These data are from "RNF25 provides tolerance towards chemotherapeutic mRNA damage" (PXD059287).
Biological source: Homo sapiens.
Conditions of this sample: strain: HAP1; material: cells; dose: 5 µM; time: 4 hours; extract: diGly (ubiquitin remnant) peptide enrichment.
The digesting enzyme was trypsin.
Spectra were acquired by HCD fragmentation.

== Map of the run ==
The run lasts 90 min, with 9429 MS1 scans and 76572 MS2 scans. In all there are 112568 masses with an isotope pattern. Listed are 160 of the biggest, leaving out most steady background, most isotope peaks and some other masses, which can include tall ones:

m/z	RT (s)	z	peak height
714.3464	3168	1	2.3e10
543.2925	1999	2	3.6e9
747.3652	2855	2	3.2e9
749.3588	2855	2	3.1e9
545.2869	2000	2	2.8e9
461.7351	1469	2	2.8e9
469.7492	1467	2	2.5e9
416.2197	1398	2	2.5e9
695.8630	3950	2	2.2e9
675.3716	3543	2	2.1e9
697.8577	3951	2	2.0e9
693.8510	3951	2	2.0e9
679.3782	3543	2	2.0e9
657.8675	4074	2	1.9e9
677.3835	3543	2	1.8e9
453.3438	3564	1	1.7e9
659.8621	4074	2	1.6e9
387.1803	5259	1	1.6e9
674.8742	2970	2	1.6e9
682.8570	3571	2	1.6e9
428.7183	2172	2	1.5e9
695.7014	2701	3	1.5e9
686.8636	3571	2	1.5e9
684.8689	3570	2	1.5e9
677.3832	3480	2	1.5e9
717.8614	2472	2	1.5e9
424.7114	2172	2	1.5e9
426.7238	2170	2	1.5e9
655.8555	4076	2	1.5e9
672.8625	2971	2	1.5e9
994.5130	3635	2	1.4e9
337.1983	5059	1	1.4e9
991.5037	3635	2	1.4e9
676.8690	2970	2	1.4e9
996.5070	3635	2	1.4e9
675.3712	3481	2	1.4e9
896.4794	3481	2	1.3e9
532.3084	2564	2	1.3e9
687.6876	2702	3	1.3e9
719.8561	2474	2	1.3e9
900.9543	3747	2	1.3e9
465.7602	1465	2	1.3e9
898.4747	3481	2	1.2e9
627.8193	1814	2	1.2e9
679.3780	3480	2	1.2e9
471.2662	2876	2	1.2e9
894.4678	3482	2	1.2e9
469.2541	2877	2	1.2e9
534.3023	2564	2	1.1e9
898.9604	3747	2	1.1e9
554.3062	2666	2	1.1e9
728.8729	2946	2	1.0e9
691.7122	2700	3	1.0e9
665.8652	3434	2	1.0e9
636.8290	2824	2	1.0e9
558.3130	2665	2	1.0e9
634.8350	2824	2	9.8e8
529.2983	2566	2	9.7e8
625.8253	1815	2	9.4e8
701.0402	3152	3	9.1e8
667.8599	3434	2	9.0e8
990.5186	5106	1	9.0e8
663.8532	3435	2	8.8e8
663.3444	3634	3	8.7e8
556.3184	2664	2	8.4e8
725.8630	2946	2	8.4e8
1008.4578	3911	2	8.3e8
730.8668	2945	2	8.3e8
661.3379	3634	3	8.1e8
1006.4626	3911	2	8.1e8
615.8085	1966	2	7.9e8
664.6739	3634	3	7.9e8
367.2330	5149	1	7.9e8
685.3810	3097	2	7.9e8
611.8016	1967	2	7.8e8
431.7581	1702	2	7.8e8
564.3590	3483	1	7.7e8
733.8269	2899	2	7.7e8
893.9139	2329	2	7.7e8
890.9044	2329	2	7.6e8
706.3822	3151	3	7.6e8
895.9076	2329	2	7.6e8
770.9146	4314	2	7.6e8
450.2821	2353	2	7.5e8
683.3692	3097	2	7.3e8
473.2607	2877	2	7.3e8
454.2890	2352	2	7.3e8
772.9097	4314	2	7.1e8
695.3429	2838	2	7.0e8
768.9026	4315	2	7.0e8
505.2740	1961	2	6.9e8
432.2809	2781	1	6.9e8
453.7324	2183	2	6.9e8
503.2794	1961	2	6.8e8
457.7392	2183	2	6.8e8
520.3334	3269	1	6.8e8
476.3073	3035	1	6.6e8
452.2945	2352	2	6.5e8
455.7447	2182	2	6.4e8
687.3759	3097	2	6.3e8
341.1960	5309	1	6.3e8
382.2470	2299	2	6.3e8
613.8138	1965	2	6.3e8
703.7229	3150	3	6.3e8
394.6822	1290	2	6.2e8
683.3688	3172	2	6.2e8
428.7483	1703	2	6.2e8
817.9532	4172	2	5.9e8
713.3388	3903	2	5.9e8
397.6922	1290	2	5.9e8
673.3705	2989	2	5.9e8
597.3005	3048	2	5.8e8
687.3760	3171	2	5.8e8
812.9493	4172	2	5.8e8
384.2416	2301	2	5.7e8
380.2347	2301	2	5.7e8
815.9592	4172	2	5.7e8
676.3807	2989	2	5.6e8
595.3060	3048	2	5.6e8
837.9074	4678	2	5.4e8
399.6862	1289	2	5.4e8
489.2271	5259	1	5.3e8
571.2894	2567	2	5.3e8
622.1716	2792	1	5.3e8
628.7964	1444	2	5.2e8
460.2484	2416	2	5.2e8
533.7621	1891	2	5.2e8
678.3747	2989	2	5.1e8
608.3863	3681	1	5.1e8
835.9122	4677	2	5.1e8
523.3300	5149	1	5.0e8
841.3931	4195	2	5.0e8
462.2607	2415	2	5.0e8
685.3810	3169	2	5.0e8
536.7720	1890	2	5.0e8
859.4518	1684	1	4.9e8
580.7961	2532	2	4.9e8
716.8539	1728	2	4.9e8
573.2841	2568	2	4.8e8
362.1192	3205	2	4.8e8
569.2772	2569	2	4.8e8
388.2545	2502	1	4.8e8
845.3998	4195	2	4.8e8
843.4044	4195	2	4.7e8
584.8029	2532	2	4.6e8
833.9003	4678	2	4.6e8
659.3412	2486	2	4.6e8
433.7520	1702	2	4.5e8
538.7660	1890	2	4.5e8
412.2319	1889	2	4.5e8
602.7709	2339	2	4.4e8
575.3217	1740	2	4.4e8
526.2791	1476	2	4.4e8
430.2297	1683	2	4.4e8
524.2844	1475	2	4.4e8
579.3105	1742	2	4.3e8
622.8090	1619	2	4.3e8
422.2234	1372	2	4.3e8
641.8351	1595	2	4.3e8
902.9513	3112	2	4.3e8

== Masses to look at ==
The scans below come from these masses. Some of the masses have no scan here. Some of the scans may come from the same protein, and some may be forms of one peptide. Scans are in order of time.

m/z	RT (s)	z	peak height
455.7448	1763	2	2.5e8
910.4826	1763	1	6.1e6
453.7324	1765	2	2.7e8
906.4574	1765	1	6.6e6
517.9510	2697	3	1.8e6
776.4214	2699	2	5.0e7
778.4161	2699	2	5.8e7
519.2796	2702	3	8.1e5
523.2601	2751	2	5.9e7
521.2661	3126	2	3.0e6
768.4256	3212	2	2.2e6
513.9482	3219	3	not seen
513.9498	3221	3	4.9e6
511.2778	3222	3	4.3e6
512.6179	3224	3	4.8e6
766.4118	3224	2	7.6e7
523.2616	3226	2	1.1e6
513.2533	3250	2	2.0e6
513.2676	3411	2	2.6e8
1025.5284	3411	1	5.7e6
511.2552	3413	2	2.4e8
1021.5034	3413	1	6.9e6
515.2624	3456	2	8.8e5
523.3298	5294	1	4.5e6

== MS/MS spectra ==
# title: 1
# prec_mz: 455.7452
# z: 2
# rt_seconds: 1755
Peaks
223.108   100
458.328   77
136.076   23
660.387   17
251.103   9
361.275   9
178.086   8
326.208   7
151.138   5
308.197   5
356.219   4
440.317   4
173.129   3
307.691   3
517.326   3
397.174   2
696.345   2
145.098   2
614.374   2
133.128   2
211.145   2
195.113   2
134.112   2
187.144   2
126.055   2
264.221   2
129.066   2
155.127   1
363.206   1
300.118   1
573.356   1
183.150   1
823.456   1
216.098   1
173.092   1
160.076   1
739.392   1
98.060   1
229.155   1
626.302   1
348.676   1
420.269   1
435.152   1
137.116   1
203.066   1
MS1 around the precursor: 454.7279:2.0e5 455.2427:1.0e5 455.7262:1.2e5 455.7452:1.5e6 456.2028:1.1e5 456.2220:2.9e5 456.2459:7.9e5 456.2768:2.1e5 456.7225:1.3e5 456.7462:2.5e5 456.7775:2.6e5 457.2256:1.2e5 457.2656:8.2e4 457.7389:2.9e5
Peptide matches:
1) SYSDPPLK[Label:2H(4)]: 99%
Source protein: Heterogeneous nuclear ribonucleoprotein F (HNRNPF, P52597)
Assignments: 223.108 = a2 | 458.328 = y4 | 136.076 = immonium Y | 660.387 = y6 | 251.103 = b2 | 361.275 = y3 | 151.138 = y1 | 308.197 = PPL internal | 440.317 = y4-H2O | 397.174 = SDPP internal | 133.128 = y1-H2O | 211.145 = PL internal | 195.113 = PP internal | 134.112 = y1-NH3 | 264.221 = y2 | 300.118 = SDP internal | 573.356 = y5 | 183.150 = PL-CO internal | 823.456 = y7 | 435.152 = b4-H2O | 203.066 = SD internal

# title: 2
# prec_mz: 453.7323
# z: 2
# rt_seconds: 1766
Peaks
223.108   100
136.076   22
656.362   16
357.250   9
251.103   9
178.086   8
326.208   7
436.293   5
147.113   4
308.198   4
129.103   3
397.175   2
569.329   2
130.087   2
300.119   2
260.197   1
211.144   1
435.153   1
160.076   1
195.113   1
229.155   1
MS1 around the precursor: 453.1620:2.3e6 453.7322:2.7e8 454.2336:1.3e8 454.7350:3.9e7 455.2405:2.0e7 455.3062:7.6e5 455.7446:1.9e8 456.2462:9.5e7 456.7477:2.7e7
Relative to scan 1, the neutral mass is about 4.03 Da lighter. Recurring here: scan 1's b2. Moved by the same mass: that scan's y1 to 147.113, y2 to 260.197, y3 to 357.250, y5 to 569.329, y6 to 656.362.
Peptide matches:
1) SYSDPPLK: 99%
Source protein: Heterogeneous nuclear ribonucleoprotein F (HNRNPF, P52597)
Assignments: 223.108 = a2 | 136.076 = immonium Y | 656.362 = y6 | 357.250 = y3 | 251.103 = b2 | 436.293 = y4-H2O | 147.113 = y1 | 308.198 = PPL internal | 129.103 = y1-H2O | 397.175 = SDPP internal | 569.329 = y5 | 130.087 = y1-NH3 | 300.119 = SDP internal | 260.197 = y2 | 211.144 = PL internal | 435.153 = b4-H2O | 195.113 = PP internal

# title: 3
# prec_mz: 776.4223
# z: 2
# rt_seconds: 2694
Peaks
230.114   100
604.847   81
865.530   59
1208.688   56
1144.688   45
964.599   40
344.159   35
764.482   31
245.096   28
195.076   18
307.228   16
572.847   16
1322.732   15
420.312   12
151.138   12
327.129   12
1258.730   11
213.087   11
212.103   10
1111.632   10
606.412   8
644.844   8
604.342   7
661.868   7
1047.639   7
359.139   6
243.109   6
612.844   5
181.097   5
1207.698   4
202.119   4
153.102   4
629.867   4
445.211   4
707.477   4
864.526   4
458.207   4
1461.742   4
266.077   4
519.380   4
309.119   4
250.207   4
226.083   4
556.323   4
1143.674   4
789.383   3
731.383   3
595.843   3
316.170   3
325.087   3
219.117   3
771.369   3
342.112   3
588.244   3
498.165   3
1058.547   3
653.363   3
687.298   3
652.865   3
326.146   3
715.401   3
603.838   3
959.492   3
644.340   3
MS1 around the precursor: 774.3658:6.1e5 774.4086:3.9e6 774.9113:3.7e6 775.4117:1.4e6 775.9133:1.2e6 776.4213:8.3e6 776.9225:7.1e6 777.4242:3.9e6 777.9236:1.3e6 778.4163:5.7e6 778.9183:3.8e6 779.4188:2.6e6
Peptide matches:
1) TQNPM[Oxidation]VTGTSVLGVK[Label:2H(4)]: 99%
Source protein: Proteasome subunit beta type-4 (PSMB4, P28070)
Assignments: 230.114 = b2 | 604.847 = y12²⁺ | 865.530 = y9 | 1208.688 = y12 | 1144.688 = y12-CH4SO | 964.599 = y10 | 344.159 = b3 | 764.482 = y8 | 245.096 = PM[Oxidation] internal | 307.228 = y3 | 572.847 = y12-CH4SO²⁺ | 1322.732 = y13 | 420.312 = y4 | 151.138 = y1 | 327.129 = b3-NH3 | 1258.730 = y13-CH4SO | 213.087 = b2-NH3 | 212.103 = b2-H2O | 1111.632 = y11 | 606.412 = y6 | 661.868 = y13²⁺ | 1047.639 = y11-CH4SO | 359.139 = NPM[Oxidation] internal | 243.109 = QN internal | 202.119 = a2 | 629.867 = y13-CH4SO²⁺ | 445.211 = PM[Oxidation]VT internal | 458.207 = NPM[Oxidation]V internal | 519.380 = y5 | 250.207 = y2 | 556.323 = y11²⁺ | 595.843 = y12-H2O²⁺ | 588.244 = b5 | 653.363 = y13-H2O²⁺+i | 652.865 = y13-H2O²⁺ | 326.146 = b3-H2O

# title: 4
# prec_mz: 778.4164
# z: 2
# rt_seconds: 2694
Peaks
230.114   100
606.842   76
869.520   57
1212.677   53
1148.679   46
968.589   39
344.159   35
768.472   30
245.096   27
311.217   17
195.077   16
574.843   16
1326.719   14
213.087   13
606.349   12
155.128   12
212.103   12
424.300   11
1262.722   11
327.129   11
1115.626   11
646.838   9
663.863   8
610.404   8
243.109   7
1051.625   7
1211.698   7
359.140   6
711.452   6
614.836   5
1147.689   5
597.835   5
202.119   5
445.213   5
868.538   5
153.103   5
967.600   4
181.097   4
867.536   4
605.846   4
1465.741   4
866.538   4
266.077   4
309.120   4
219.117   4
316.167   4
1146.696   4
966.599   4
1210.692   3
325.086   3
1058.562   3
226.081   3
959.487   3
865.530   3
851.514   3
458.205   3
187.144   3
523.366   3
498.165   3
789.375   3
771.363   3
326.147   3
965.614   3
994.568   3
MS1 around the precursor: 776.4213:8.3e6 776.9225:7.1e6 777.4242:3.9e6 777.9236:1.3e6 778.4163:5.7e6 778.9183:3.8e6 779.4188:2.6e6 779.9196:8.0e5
Compared with scan 3, this peptide measures about 3.99 Da heavier. Shared peaks include that scan's b2 and b3. Moved by the same mass: scan 3's y1 to 155.128, y3 to 311.217, y4 to 424.300, y5 to 523.366, y6 to 610.404.
Peptide matches:
1) TQNPM[Oxidation]VTGTSVLGVK[Label:13C(6)15N(2)]: 99%
Source protein: Proteasome subunit beta type-4 (PSMB4, P28070)
Assignments: 230.114 = b2 | 606.842 = y12²⁺ | 869.520 = y9 | 1212.677 = y12 | 1148.679 = y12-CH4SO | 968.589 = y10 | 344.159 = b3 | 768.472 = y8 | 245.096 = PM[Oxidation] internal | 311.217 = y3 | 574.843 = y12-CH4SO²⁺ | 1326.719 = y13 | 213.087 = b2-NH3 | 155.128 = y1 | 212.103 = b2-H2O | 424.300 = y4 | 1262.722 = y13-CH4SO | 327.129 = b3-NH3 | 1115.626 = y11 | 663.863 = y13²⁺ | 610.404 = y6 | 243.109 = QN internal | 1051.625 = y11-CH4SO | 359.140 = NPM[Oxidation] internal | 711.452 = y7 | 597.835 = y12-H2O²⁺ | 202.119 = a2 | 445.213 = PM[Oxidation]VT internal | 851.514 = y9-H2O | 458.205 = NPM[Oxidation]V internal | 523.366 = y5 | 326.147 = b3-H2O

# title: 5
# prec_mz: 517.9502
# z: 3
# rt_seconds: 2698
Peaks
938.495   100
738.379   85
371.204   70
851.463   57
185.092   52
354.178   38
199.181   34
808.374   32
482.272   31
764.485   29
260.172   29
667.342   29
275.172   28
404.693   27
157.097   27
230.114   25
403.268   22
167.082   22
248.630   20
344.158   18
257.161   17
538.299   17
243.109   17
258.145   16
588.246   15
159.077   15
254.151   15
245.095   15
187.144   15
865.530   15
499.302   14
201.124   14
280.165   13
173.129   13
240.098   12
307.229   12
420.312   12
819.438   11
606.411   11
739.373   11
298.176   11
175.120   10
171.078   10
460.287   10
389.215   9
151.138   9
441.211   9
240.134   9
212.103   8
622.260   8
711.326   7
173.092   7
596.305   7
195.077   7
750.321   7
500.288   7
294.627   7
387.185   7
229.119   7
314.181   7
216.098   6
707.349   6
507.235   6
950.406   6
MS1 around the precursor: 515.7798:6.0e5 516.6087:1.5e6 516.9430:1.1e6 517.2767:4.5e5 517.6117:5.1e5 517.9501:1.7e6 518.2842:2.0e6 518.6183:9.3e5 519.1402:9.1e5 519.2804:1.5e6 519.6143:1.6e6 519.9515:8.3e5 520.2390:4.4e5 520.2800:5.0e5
The same neutral mass as scan 3, at another charge and at about the same time. Shared peaks include scan 3's b3, b5, y1, y3, y4, y6, y8 and y9.
Peptide matches:
1) TQNPM[Oxidation]VTGTSVLGVK[Label:2H(4)]: 90%
Source protein: Proteasome subunit beta type-4 (PSMB4, P28070)
Assignments: 764.485 = y8 | 230.114 = b2 | 344.158 = b3 | 588.246 = b5 | 865.530 = y9 | 307.229 = y3 | 420.312 = y4 | 606.411 = y6 | 151.138 = y1 | 441.211 = b4 | 212.103 = b2-H2O

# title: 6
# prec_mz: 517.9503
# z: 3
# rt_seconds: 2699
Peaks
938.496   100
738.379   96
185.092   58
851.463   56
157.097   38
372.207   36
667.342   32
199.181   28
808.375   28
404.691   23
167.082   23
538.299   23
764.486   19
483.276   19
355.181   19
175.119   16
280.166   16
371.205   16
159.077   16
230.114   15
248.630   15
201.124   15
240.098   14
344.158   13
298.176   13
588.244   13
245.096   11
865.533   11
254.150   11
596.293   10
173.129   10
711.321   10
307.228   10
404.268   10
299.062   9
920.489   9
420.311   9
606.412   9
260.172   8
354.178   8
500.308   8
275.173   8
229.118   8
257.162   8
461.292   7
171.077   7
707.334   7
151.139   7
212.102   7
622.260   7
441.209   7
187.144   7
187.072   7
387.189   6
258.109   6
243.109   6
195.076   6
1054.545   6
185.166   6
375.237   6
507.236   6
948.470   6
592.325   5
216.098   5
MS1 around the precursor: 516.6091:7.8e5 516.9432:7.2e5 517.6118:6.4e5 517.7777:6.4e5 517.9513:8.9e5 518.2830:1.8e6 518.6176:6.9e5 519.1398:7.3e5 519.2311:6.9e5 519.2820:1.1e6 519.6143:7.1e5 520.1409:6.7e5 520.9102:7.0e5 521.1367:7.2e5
The same precursor as scan 5 and at about the same time. Recurring here: that scan's b4, b5, y1, y3, y4, y6, y8 and y9.
Peptide matches:
1) TQNPM[Oxidation]VTGTSVLGVK[Label:2H(4)]: 90%
Source protein: Proteasome subunit beta type-4 (PSMB4, P28070)
Assignments: 764.486 = y8 | 230.114 = b2 | 344.158 = b3 | 588.244 = b5 | 865.533 = y9 | 307.228 = y3 | 420.311 = y4 | 606.412 = y6 | 151.139 = y1 | 212.102 = b2-H2O | 441.209 = b4

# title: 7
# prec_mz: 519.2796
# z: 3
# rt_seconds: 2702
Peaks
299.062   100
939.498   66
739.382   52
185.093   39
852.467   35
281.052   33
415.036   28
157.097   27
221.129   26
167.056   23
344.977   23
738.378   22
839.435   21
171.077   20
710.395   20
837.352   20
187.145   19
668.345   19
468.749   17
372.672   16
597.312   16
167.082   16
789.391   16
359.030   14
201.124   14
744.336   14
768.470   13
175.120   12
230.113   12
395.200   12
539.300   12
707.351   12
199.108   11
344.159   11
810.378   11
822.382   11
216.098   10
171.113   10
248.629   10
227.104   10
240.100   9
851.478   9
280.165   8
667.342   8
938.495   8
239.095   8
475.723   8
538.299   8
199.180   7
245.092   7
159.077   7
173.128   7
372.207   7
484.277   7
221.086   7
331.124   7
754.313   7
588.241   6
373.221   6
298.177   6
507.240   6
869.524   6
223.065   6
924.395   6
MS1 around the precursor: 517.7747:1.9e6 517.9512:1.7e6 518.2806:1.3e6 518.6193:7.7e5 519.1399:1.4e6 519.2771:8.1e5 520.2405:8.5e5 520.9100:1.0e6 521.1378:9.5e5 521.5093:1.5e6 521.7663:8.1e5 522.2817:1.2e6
Peptide matches:
1) TQNPM[Oxidation]VTGTSVLGVK[Label:13C(6)15N(2)]: 45%
Source protein: Proteasome subunit beta type-4 (PSMB4, P28070), if the peptide is right
Assignments: 768.470 = y8 | 230.113 = b2 | 344.159 = b3 | 588.241 = b5 | 869.524 = y9

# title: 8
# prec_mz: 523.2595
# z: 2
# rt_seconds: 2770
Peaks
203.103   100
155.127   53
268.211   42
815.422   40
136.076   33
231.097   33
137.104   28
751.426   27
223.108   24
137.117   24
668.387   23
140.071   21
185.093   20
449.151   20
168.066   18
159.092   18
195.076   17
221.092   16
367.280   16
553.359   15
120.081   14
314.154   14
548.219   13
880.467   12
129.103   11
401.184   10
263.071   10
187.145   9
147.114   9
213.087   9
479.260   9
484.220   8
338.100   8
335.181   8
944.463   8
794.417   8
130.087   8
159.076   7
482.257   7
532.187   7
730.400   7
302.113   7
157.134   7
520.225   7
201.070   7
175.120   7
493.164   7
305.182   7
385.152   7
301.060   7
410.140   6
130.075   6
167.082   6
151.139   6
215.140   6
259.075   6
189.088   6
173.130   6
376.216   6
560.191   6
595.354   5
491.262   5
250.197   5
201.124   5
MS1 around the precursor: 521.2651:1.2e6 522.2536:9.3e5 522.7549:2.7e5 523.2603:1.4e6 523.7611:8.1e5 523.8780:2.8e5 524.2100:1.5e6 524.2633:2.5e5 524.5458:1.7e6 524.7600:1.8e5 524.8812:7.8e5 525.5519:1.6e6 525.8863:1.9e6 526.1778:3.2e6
Peptide matches:
1) TEM[Oxidation]DWVLK[Label:13C(6)15N(2)]: 99%
Source protein: Heterogeneous nuclear ribonucleoprotein F (HNRNPF, P52597)
Assignments: 203.103 = a2 | 155.127 = y1 | 268.211 = y2 | 815.422 = y6 | 231.097 = b2 | 751.426 = y6-CH4SO | 137.117 = y1-H2O | 668.387 = y5 | 449.151 = M[Oxidation]DW internal | 159.092 = immonium W | 367.280 = y3 | 553.359 = y4 | 548.219 = M[Oxidation]DWV internal | 880.467 = y7-CH4SO | 401.184 = DWV internal | 213.087 = b2-H2O | 944.463 = y7 | 493.164 = b4 | 491.262 = p-CH4SO²⁺

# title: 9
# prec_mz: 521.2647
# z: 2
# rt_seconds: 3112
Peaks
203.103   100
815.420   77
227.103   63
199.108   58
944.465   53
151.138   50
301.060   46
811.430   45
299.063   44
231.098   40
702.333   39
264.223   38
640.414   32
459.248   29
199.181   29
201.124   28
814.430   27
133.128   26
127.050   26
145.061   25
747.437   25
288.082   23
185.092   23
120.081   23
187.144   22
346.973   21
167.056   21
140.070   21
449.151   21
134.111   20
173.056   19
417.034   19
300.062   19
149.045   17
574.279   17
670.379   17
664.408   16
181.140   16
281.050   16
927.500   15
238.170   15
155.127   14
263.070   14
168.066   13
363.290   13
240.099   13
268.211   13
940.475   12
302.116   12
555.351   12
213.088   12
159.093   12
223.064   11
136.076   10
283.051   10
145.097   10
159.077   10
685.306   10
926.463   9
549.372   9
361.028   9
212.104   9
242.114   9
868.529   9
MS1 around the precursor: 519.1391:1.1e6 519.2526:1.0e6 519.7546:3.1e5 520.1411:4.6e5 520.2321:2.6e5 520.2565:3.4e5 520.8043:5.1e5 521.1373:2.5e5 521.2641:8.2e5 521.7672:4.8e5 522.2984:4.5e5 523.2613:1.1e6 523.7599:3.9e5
Against scan 8, this peptide measures about 3.99 Da lighter. The peaks in common include that scan's b2. Shifted by that mass: that scan's y1 to 151.138, y2 to 264.223, y3 to 363.290, y4 to 549.372, y6 to 811.430.
Peptide matches:
1) TEM[Oxidation]DWVLK[Label:2H(4)]: 99%
Source protein: Heterogeneous nuclear ribonucleoprotein F (HNRNPF, P52597)
Assignments: 203.103 = a2 | 151.138 = y1 | 811.430 = y6 | 231.098 = b2 | 264.223 = y2 | 133.128 = y1-H2O | 747.437 = y6-CH4SO | 449.151 = M[Oxidation]DW internal | 134.111 = y1-NH3 | 363.290 = y3 | 940.475 = y7 | 213.088 = b2-H2O | 159.093 = immonium W | 549.372 = y4

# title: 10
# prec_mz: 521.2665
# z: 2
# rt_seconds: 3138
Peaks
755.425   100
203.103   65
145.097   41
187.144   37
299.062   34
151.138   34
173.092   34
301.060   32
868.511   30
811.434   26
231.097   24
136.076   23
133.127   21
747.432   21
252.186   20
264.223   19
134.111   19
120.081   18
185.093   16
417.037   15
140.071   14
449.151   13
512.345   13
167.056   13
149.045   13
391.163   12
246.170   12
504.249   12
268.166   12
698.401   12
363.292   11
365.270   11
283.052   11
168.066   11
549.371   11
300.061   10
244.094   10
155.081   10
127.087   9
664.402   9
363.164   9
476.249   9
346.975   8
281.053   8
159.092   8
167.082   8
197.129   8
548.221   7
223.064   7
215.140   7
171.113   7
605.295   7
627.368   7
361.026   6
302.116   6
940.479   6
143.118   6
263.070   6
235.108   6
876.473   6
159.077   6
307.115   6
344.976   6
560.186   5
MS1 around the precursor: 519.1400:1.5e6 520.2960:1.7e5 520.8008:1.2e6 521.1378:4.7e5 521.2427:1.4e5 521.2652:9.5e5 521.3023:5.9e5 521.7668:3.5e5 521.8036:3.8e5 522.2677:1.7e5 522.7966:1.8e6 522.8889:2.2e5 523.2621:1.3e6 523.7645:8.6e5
The same precursor as scan 9 and at about the same time. The peaks in common include scan 9's b2, y1, y2, y3, y4, y6 and y7.
Peptide matches:
1) TEM[Oxidation]DWVLK[Label:2H(4)]: 99%
Source protein: Heterogeneous nuclear ribonucleoprotein F (HNRNPF, P52597)
Assignments: 203.103 = a2 | 151.138 = y1 | 811.434 = y6 | 231.097 = b2 | 133.127 = y1-H2O | 747.432 = y6-CH4SO | 264.223 = y2 | 134.111 = y1-NH3 | 449.151 = M[Oxidation]DW internal | 363.292 = y3 | 549.371 = y4 | 664.402 = y5 | 159.092 = immonium W | 548.221 = M[Oxidation]DWV internal | 940.479 = y7

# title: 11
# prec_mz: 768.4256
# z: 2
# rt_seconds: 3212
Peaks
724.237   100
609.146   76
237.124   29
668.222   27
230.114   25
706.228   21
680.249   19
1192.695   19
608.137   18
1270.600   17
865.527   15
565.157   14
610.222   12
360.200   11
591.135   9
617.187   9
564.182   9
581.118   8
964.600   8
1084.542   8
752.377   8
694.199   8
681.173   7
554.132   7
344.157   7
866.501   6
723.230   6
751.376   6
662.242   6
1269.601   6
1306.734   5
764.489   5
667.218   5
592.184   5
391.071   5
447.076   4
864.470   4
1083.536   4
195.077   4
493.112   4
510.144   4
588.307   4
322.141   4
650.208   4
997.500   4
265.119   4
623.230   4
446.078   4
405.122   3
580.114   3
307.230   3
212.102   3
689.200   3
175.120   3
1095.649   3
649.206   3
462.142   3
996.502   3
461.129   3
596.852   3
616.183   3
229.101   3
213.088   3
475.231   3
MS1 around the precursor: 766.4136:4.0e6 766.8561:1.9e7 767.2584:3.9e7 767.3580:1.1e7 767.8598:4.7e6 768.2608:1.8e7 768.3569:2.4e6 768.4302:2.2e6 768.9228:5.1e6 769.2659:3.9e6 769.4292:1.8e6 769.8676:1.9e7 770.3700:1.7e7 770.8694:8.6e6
Relative to scan 5, this peptide measures about 15.99 Da lighter. Shared peaks include that scan's b2, b3, y3, y8 and y9.
Peptide matches:
1) TQNPMVTGTSVLGVK[Label:2H(4)]: 99%
Source protein: Proteasome subunit beta type-4 (PSMB4, P28070)
Assignments: 230.114 = b2 | 1192.695 = y12 | 865.527 = y9 | 964.600 = y10 | 344.157 = b3 | 1269.601 = b13-NH3 | 1306.734 = y13 | 764.489 = y8 | 307.230 = y3 | 212.102 = b2-H2O | 1095.649 = y11 | 596.852 = y12²⁺ | 213.088 = b2-NH3

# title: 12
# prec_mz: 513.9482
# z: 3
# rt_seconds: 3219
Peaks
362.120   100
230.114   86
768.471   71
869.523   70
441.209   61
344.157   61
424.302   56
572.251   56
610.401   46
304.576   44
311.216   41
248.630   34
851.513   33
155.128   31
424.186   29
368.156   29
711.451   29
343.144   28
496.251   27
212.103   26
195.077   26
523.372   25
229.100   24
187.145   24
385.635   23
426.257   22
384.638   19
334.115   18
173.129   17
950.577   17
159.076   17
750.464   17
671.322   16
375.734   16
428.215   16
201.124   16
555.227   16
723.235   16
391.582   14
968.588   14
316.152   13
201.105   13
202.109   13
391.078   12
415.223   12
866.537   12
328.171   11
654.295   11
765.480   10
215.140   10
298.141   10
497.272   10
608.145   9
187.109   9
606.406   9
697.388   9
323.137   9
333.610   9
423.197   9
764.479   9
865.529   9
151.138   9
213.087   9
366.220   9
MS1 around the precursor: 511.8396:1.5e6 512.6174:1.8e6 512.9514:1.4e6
Relative to scan 4, this peptide measures about 16.00 Da lighter. Shared peaks include that scan's y3, y4, y5, y6, y7, y8, y9 and y10.
Peptide matches:
1) TQNPMVTGTSVLGVK[Label:13C(6)15N(2)]: 99%
Source protein: Proteasome subunit beta type-4 (PSMB4, P28070)
Assignments: 230.114 = b2 | 768.471 = y8 | 869.523 = y9 | 441.209 = b4 | 344.157 = b3 | 424.302 = y4 | 572.251 = b5 | 610.401 = y6 | 311.216 = y3 | 851.513 = y9-H2O | 155.128 = y1 | 424.186 = b4-NH3 | 711.451 = y7 | 343.144 = NPM internal | 212.103 = b2-H2O | 523.372 = y5 | 229.100 = PM internal | 426.257 = y9-H2O²⁺ | 173.129 = VT-CO internal | 950.577 = y10-H2O | 159.076 = TG internal | 750.464 = y8-H2O | 671.322 = b6 | 375.734 = y8-H2O²⁺ | 201.124 = VT internal | 555.227 = b5-NH3 | 968.588 = y10 | 201.105 = PM-CO internal | 328.171 = PMV internal | 654.295 = b6-NH3 | 187.109 = SV internal | 423.197 = b4-H2O | 213.087 = b2-NH3

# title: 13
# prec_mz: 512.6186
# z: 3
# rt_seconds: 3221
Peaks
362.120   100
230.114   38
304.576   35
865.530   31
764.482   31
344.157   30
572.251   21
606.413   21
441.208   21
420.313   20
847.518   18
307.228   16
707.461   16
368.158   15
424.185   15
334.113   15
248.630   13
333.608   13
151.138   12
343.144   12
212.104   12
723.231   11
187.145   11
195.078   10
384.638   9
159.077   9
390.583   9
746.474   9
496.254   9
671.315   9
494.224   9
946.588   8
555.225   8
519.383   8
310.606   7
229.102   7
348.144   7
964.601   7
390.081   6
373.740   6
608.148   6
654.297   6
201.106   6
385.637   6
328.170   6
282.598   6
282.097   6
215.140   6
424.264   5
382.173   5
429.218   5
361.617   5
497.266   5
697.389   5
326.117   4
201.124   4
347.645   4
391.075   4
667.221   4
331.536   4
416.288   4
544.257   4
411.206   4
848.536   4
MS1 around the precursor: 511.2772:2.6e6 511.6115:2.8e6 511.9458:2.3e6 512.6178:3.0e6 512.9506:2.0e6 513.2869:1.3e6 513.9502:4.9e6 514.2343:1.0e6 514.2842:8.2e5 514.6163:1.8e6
The same neutral mass as scan 11, in a different charge state and at about the same time. Recurring here: scan 11's b2, b3, y3, y8, y9 and y10.
Peptide matches:
1) TQNPMVTGTSVLGVK[Label:2H(4)]: 99%
Source protein: Proteasome subunit beta type-4 (PSMB4, P28070)
Assignments: 230.114 = b2 | 865.530 = y9 | 764.482 = y8 | 344.157 = b3 | 572.251 = b5 | 606.413 = y6 | 441.208 = b4 | 420.313 = y4 | 847.518 = y9-H2O | 307.228 = y3 | 707.461 = y7 | 424.185 = b4-NH3 | 151.138 = y1 | 343.144 = NPM internal | 212.104 = b2-H2O | 159.077 = TG internal | 746.474 = y8-H2O | 671.315 = b6 | 946.588 = y10-H2O | 555.225 = b5-NH3 | 519.383 = y5 | 229.102 = PM internal | 964.601 = y10 | 373.740 = y8-H2O²⁺ | 654.297 = b6-NH3 | 201.106 = PM-CO internal | 328.170 = PMV internal | 424.264 = y9-H2O²⁺ | 429.218 = PMVT internal | 201.124 = VT internal | 544.257 = a5

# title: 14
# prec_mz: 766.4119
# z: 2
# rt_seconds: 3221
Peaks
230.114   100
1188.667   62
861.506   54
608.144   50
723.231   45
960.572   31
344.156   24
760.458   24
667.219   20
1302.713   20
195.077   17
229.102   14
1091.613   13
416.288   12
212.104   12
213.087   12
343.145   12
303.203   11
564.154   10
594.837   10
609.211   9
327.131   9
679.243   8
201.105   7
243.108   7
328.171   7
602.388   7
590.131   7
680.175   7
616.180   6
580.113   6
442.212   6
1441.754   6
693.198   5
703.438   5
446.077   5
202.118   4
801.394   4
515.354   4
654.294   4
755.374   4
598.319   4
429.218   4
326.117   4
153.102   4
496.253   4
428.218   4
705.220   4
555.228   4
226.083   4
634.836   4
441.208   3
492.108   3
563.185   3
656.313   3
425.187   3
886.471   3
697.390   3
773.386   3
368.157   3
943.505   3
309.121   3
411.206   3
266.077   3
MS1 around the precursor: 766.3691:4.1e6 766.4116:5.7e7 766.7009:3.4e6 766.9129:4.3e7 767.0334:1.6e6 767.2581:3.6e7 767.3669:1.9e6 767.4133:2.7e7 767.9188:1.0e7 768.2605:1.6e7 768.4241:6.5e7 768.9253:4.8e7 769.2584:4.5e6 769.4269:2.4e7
Relative to scan 13, the neutral mass is about 4.02 Da lighter. Shared peaks include scan 13's b2, b3 and b4. Moved by the same mass: scan 13's y3 to 303.203, y4 to 416.288, y5 to 515.354, y6 to 602.388, y7 to 703.438.
Peptide matches:
1) TQNPMVTGTSVLGVK: 99%
Source protein: Proteasome subunit beta type-4 (PSMB4, P28070)
Assignments: 230.114 = b2 | 1188.667 = y12 | 861.506 = y9 | 960.572 = y10 | 344.156 = b3 | 760.458 = y8 | 1302.713 = y13 | 229.102 = PM internal | 1091.613 = y11 | 416.288 = y4 | 212.104 = b2-H2O | 213.087 = b2-NH3 | 343.145 = NPM internal | 303.203 = y3 | 594.837 = y12²⁺ | 327.131 = b3-NH3 | 201.105 = PM-CO internal | 243.108 = QN internal | 328.171 = PMV internal | 602.388 = y6 | 442.212 = NPMV internal | 703.438 = y7 | 202.118 = a2 | 515.354 = y5 | 654.294 = b6-NH3 | 429.218 = PMVT internal | 555.228 = b5-NH3 | 441.208 = b4

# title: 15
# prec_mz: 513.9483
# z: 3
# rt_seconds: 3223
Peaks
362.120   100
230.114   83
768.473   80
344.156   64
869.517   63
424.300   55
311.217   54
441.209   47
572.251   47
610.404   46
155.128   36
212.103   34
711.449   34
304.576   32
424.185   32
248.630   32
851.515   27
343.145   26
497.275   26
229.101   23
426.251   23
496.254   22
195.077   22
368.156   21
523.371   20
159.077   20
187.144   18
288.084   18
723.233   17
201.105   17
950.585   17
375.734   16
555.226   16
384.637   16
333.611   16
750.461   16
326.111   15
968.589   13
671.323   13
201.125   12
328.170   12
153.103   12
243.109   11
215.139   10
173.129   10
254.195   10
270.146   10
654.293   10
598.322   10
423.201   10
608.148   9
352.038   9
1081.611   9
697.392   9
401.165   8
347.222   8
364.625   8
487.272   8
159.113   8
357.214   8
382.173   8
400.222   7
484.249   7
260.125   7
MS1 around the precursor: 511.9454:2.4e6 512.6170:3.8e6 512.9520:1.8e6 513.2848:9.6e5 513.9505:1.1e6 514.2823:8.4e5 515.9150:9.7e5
Same precursor as scan 12 and at about the same time. Recurring here: scan 12's y3, y4, y5, y6, y7, y8, y9 and y10.
Peptide matches:
1) TQNPMVTGTSVLGVK[Label:13C(6)15N(2)]: 99%
Source protein: Proteasome subunit beta type-4 (PSMB4, P28070)
Assignments: 230.114 = b2 | 768.473 = y8 | 344.156 = b3 | 869.517 = y9 | 424.300 = y4 | 311.217 = y3 | 441.209 = b4 | 572.251 = b5 | 610.404 = y6 | 155.128 = y1 | 212.103 = b2-H2O | 711.449 = y7 | 424.185 = b4-NH3 | 851.515 = y9-H2O | 343.145 = NPM internal | 229.101 = PM internal | 426.251 = y9-H2O²⁺ | 523.371 = y5 | 159.077 = TG internal | 201.105 = PM-CO internal | 950.585 = y10-H2O | 375.734 = y8-H2O²⁺ | 555.226 = b5-NH3 | 750.461 = y8-H2O | 968.589 = y10 | 671.323 = b6 | 201.125 = VT internal | 328.170 = PMV internal | 243.109 = QN internal | 173.129 = VT-CO internal | 254.195 = y2 | 654.293 = b6-NH3 | 423.201 = b4-H2O | 1081.611 = y11-H2O | 347.222 = y7-H2O²⁺ | 357.214 = SVLG internal | 260.125 = TGT internal

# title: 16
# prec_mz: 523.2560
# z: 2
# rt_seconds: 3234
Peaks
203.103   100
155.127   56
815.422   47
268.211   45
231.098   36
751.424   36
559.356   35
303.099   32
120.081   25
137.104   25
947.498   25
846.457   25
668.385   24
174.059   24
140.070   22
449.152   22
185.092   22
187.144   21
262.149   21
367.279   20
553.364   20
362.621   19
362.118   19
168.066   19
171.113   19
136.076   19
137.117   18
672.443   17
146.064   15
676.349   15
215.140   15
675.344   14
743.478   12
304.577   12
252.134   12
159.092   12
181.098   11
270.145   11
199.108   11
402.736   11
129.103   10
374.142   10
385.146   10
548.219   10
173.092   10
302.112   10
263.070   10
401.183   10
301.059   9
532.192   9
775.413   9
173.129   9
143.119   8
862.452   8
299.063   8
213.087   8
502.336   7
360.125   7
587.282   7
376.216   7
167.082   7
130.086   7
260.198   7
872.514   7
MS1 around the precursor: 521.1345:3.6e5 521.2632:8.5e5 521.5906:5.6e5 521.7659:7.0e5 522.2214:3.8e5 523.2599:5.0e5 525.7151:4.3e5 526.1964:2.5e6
The same precursor as scan 8, but 8 min later. Shared peaks include that scan's b2, y1, y2, y3, y4, y5 and y6.
Peptide matches:
1) TEM[Oxidation]DWVLK[Label:13C(6)15N(2)]: 90%
Source protein: Heterogeneous nuclear ribonucleoprotein F (HNRNPF, P52597)
Assignments: 203.103 = a2 | 155.127 = y1 | 815.422 = y6 | 268.211 = y2 | 231.098 = b2 | 751.424 = y6-CH4SO | 668.385 = y5 | 449.152 = M[Oxidation]DW internal | 367.279 = y3 | 553.364 = y4 | 137.117 = y1-H2O | 159.092 = immonium W | 548.219 = M[Oxidation]DWV internal | 401.183 = DWV internal | 213.087 = b2-H2O | 360.125 = b3-H2O

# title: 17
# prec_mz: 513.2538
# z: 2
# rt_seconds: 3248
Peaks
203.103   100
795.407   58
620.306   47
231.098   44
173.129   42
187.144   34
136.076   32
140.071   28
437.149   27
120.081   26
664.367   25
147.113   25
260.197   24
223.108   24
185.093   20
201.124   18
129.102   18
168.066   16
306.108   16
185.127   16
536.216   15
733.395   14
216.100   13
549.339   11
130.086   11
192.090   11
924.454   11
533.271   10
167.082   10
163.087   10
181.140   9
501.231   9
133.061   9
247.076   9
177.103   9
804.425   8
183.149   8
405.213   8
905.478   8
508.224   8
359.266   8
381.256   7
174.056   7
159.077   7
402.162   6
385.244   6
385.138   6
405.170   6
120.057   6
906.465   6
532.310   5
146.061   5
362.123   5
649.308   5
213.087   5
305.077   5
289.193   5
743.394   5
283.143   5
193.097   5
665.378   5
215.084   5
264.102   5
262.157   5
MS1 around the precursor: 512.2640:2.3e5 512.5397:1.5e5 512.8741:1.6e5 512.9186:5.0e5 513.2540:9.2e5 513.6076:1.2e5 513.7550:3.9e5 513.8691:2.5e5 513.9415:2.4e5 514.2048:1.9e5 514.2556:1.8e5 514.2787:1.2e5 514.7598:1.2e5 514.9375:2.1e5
Relative to scan 9, the neutral mass is about 16.02 Da lighter. Shared peaks include that scan's b2. Shifted by that mass: that scan's y6 to 795.407, y7 to 924.454.
Peptide matches:
1) TEMDW[Trp->Kynurenin]VLK: 90%
Source protein: Heterogeneous nuclear ribonucleoprotein F (HNRNPF, P52597)
Assignments: 203.103 = a2 | 795.407 = y6 | 231.098 = b2 | 437.149 = MDW[Trp->Kynurenin] internal | 664.367 = y5 | 147.113 = y1 | 260.197 = y2 | 129.102 = y1-H2O | 536.216 = MDW[Trp->Kynurenin]V internal | 549.339 = y4 | 130.086 = y1-NH3 | 924.454 = y7 | 359.266 = y3 | 532.310 = y4-NH3 | 213.087 = b2-H2O

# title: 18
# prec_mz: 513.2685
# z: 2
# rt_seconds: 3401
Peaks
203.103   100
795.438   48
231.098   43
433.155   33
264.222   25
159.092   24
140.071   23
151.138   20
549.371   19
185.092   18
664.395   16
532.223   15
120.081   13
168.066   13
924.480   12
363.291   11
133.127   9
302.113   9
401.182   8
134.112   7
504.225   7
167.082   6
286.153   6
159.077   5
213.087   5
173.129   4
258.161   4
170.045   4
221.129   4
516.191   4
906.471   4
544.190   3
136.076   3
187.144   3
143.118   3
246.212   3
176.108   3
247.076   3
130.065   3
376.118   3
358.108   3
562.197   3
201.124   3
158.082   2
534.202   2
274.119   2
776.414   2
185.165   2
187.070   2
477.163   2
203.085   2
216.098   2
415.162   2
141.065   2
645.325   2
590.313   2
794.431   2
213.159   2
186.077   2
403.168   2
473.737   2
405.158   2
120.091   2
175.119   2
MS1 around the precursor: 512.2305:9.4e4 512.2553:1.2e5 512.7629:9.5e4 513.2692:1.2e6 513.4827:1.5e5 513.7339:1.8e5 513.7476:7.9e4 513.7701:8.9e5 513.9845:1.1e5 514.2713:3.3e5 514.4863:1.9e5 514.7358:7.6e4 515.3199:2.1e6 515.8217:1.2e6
Compared with scan 9, this peptide measures about 15.99 Da lighter. Shared peaks include scan 9's b2, y1, y2, y3 and y4. Shifted by that mass: scan 9's y6 to 795.438, y7 to 924.480.
Peptide matches:
1) TEMDWVLK[Label:2H(4)]: 99%
Source protein: Heterogeneous nuclear ribonucleoprotein F (HNRNPF, P52597)
Assignments: 203.103 = a2 | 795.438 = y6 | 231.098 = b2 | 433.155 = MDW internal | 264.222 = y2 | 159.092 = immonium W | 151.138 = y1 | 549.371 = y4 | 664.395 = y5 | 532.223 = MDWV internal | 924.480 = y7 | 363.291 = y3 | 133.127 = y1-H2O | 302.113 = DW internal | 401.182 = DWV internal | 134.112 = y1-NH3 | 286.153 = WV internal | 213.087 = b2-H2O | 258.161 = WV-CO internal | 906.471 = y7-H2O | 246.212 = y2-H2O | 247.076 = MD internal | 376.118 = EMD internal | 358.108 = EMD-H2O internal | 562.197 = EMDW internal | 274.119 = DW-CO internal | 185.165 = VL-CO internal | 477.163 = b4 | 213.159 = VL internal

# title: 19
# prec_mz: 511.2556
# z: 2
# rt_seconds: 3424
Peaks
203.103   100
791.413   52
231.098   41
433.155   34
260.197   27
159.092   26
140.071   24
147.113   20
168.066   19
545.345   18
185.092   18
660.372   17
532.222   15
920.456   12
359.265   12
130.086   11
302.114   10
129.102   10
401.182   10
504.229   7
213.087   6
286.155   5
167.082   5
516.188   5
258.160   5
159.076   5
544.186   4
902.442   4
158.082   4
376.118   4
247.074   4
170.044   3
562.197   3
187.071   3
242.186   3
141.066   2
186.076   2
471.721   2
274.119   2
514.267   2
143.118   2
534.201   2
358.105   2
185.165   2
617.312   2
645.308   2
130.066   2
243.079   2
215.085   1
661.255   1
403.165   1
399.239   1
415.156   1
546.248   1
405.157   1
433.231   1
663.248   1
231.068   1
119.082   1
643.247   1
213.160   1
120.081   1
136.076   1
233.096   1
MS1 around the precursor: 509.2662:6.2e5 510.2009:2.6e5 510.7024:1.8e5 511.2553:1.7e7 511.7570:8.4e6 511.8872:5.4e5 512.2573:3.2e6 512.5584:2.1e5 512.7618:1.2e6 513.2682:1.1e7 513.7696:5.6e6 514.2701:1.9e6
Compared with scan 17, this peptide measures about 4.00 Da lighter. Recurring here: scan 17's b2, y1, y2 and y3. Moved by the same mass: scan 17's y4 to 545.345, y5 to 660.372, y6 to 791.413, y7 to 920.456.
Peptide matches:
1) TEMDWVLK: 99%
Source protein: Heterogeneous nuclear ribonucleoprotein F (HNRNPF, P52597)
Assignments: 203.103 = a2 | 791.413 = y6 | 231.098 = b2 | 433.155 = MDW internal | 260.197 = y2 | 159.092 = immonium W | 147.113 = y1 | 545.345 = y4 | 660.372 = y5 | 532.222 = MDWV internal | 920.456 = y7 | 359.265 = y3 | 130.086 = y1-NH3 | 302.114 = DW internal | 129.102 = y1-H2O | 401.182 = DWV internal | 213.087 = b2-H2O | 286.155 = WV internal | 258.160 = WV-CO internal | 902.442 = y7-H2O | 376.118 = EMD internal | 247.074 = MD internal | 562.197 = EMDW internal | 242.186 = y2-H2O | 274.119 = DW-CO internal | 514.267 = DWVL internal | 358.105 = EMD-H2O internal | 185.165 = VL-CO internal | 399.239 = WVL internal | 663.248 = b5 | 213.160 = VL internal

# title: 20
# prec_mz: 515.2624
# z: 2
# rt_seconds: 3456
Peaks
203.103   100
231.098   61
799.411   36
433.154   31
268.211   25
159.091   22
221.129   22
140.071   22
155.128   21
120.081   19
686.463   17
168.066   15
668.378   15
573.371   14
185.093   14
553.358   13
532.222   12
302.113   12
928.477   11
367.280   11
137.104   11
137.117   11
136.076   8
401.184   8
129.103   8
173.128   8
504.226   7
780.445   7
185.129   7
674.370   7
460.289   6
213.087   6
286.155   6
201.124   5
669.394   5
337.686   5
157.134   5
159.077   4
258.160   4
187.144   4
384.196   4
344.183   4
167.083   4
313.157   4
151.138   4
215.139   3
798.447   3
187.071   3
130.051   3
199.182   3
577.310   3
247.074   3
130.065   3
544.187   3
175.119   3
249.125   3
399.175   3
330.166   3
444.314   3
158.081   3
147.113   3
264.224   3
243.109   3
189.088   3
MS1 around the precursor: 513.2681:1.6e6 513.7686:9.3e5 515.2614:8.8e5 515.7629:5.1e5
Relative to scan 19, this peptide measures about 8.01 Da heavier. Recurring here: scan 19's b2. Moved by the same mass: scan 19's y1 to 155.128, y2 to 268.211, y3 to 367.280, y4 to 553.358, y5 to 668.378.
Peptide matches:
1) TEMDWVLK[Label:13C(6)15N(2)]: 99%
Source protein: Heterogeneous nuclear ribonucleoprotein F (HNRNPF, P52597)
Assignments: 203.103 = a2 | 231.098 = b2 | 433.154 = MDW internal | 268.211 = y2 | 159.091 = immonium W | 155.128 = y1 | 668.378 = y5 | 553.358 = y4 | 532.222 = MDWV internal | 302.113 = DW internal | 928.477 = y7 | 367.280 = y3 | 137.117 = y1-H2O | 401.184 = DWV internal | 213.087 = b2-H2O | 286.155 = WV internal | 258.160 = WV-CO internal | 247.074 = MD internal

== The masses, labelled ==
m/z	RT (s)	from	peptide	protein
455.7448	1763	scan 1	SYSDPPLK[Label:2H(4)]	HNRNPF
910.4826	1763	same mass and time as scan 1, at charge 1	SYSDPPLK[Label:2H(4)]	HNRNPF
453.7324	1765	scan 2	SYSDPPLK	HNRNPF
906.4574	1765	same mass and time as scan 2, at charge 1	SYSDPPLK	HNRNPF
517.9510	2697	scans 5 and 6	TQNPM[Oxidation]VTGTSVLGVK[Label:2H(4)]	PSMB4
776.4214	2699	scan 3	TQNPM[Oxidation]VTGTSVLGVK[Label:2H(4)]	PSMB4
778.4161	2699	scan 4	TQNPM[Oxidation]VTGTSVLGVK[Label:13C(6)15N(2)]	PSMB4
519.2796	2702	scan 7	TQNPM[Oxidation]VTGTSVLGVK[Label:13C(6)15N(2)] (only a guess)	PSMB4, if the peptide is right
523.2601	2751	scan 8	TEM[Oxidation]DWVLK[Label:13C(6)15N(2)]	HNRNPF
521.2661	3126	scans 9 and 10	TEM[Oxidation]DWVLK[Label:2H(4)]	HNRNPF
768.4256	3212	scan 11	TQNPMVTGTSVLGVK[Label:2H(4)]	PSMB4
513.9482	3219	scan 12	TQNPMVTGTSVLGVK[Label:13C(6)15N(2)]	PSMB4
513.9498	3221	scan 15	TQNPMVTGTSVLGVK[Label:13C(6)15N(2)]	PSMB4
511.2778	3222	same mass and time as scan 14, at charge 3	TQNPMVTGTSVLGVK	PSMB4
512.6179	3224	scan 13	TQNPMVTGTSVLGVK[Label:2H(4)]	PSMB4
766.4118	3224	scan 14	TQNPMVTGTSVLGVK	PSMB4
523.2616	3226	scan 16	TEM[Oxidation]DWVLK[Label:13C(6)15N(2)]	HNRNPF
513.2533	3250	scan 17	TEMDW[Trp->Kynurenin]VLK	HNRNPF
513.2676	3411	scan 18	TEMDWVLK[Label:2H(4)]	HNRNPF
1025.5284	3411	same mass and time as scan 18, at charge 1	TEMDWVLK[Label:2H(4)]	HNRNPF
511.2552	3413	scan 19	TEMDWVLK	HNRNPF
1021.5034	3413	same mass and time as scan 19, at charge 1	TEMDWVLK	HNRNPF
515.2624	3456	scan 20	TEMDWVLK[Label:13C(6)15N(2)]	HNRNPF
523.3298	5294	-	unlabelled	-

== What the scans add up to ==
- Scans 1, 2, 8, 9, 10, 16, 17, 18, 19 and 20: 2 peptides of Heterogeneous nuclear ribonucleoprotein F (HNRNPF, P52597). These scans cover residues 91-98 and 193-200 of its 415 residues.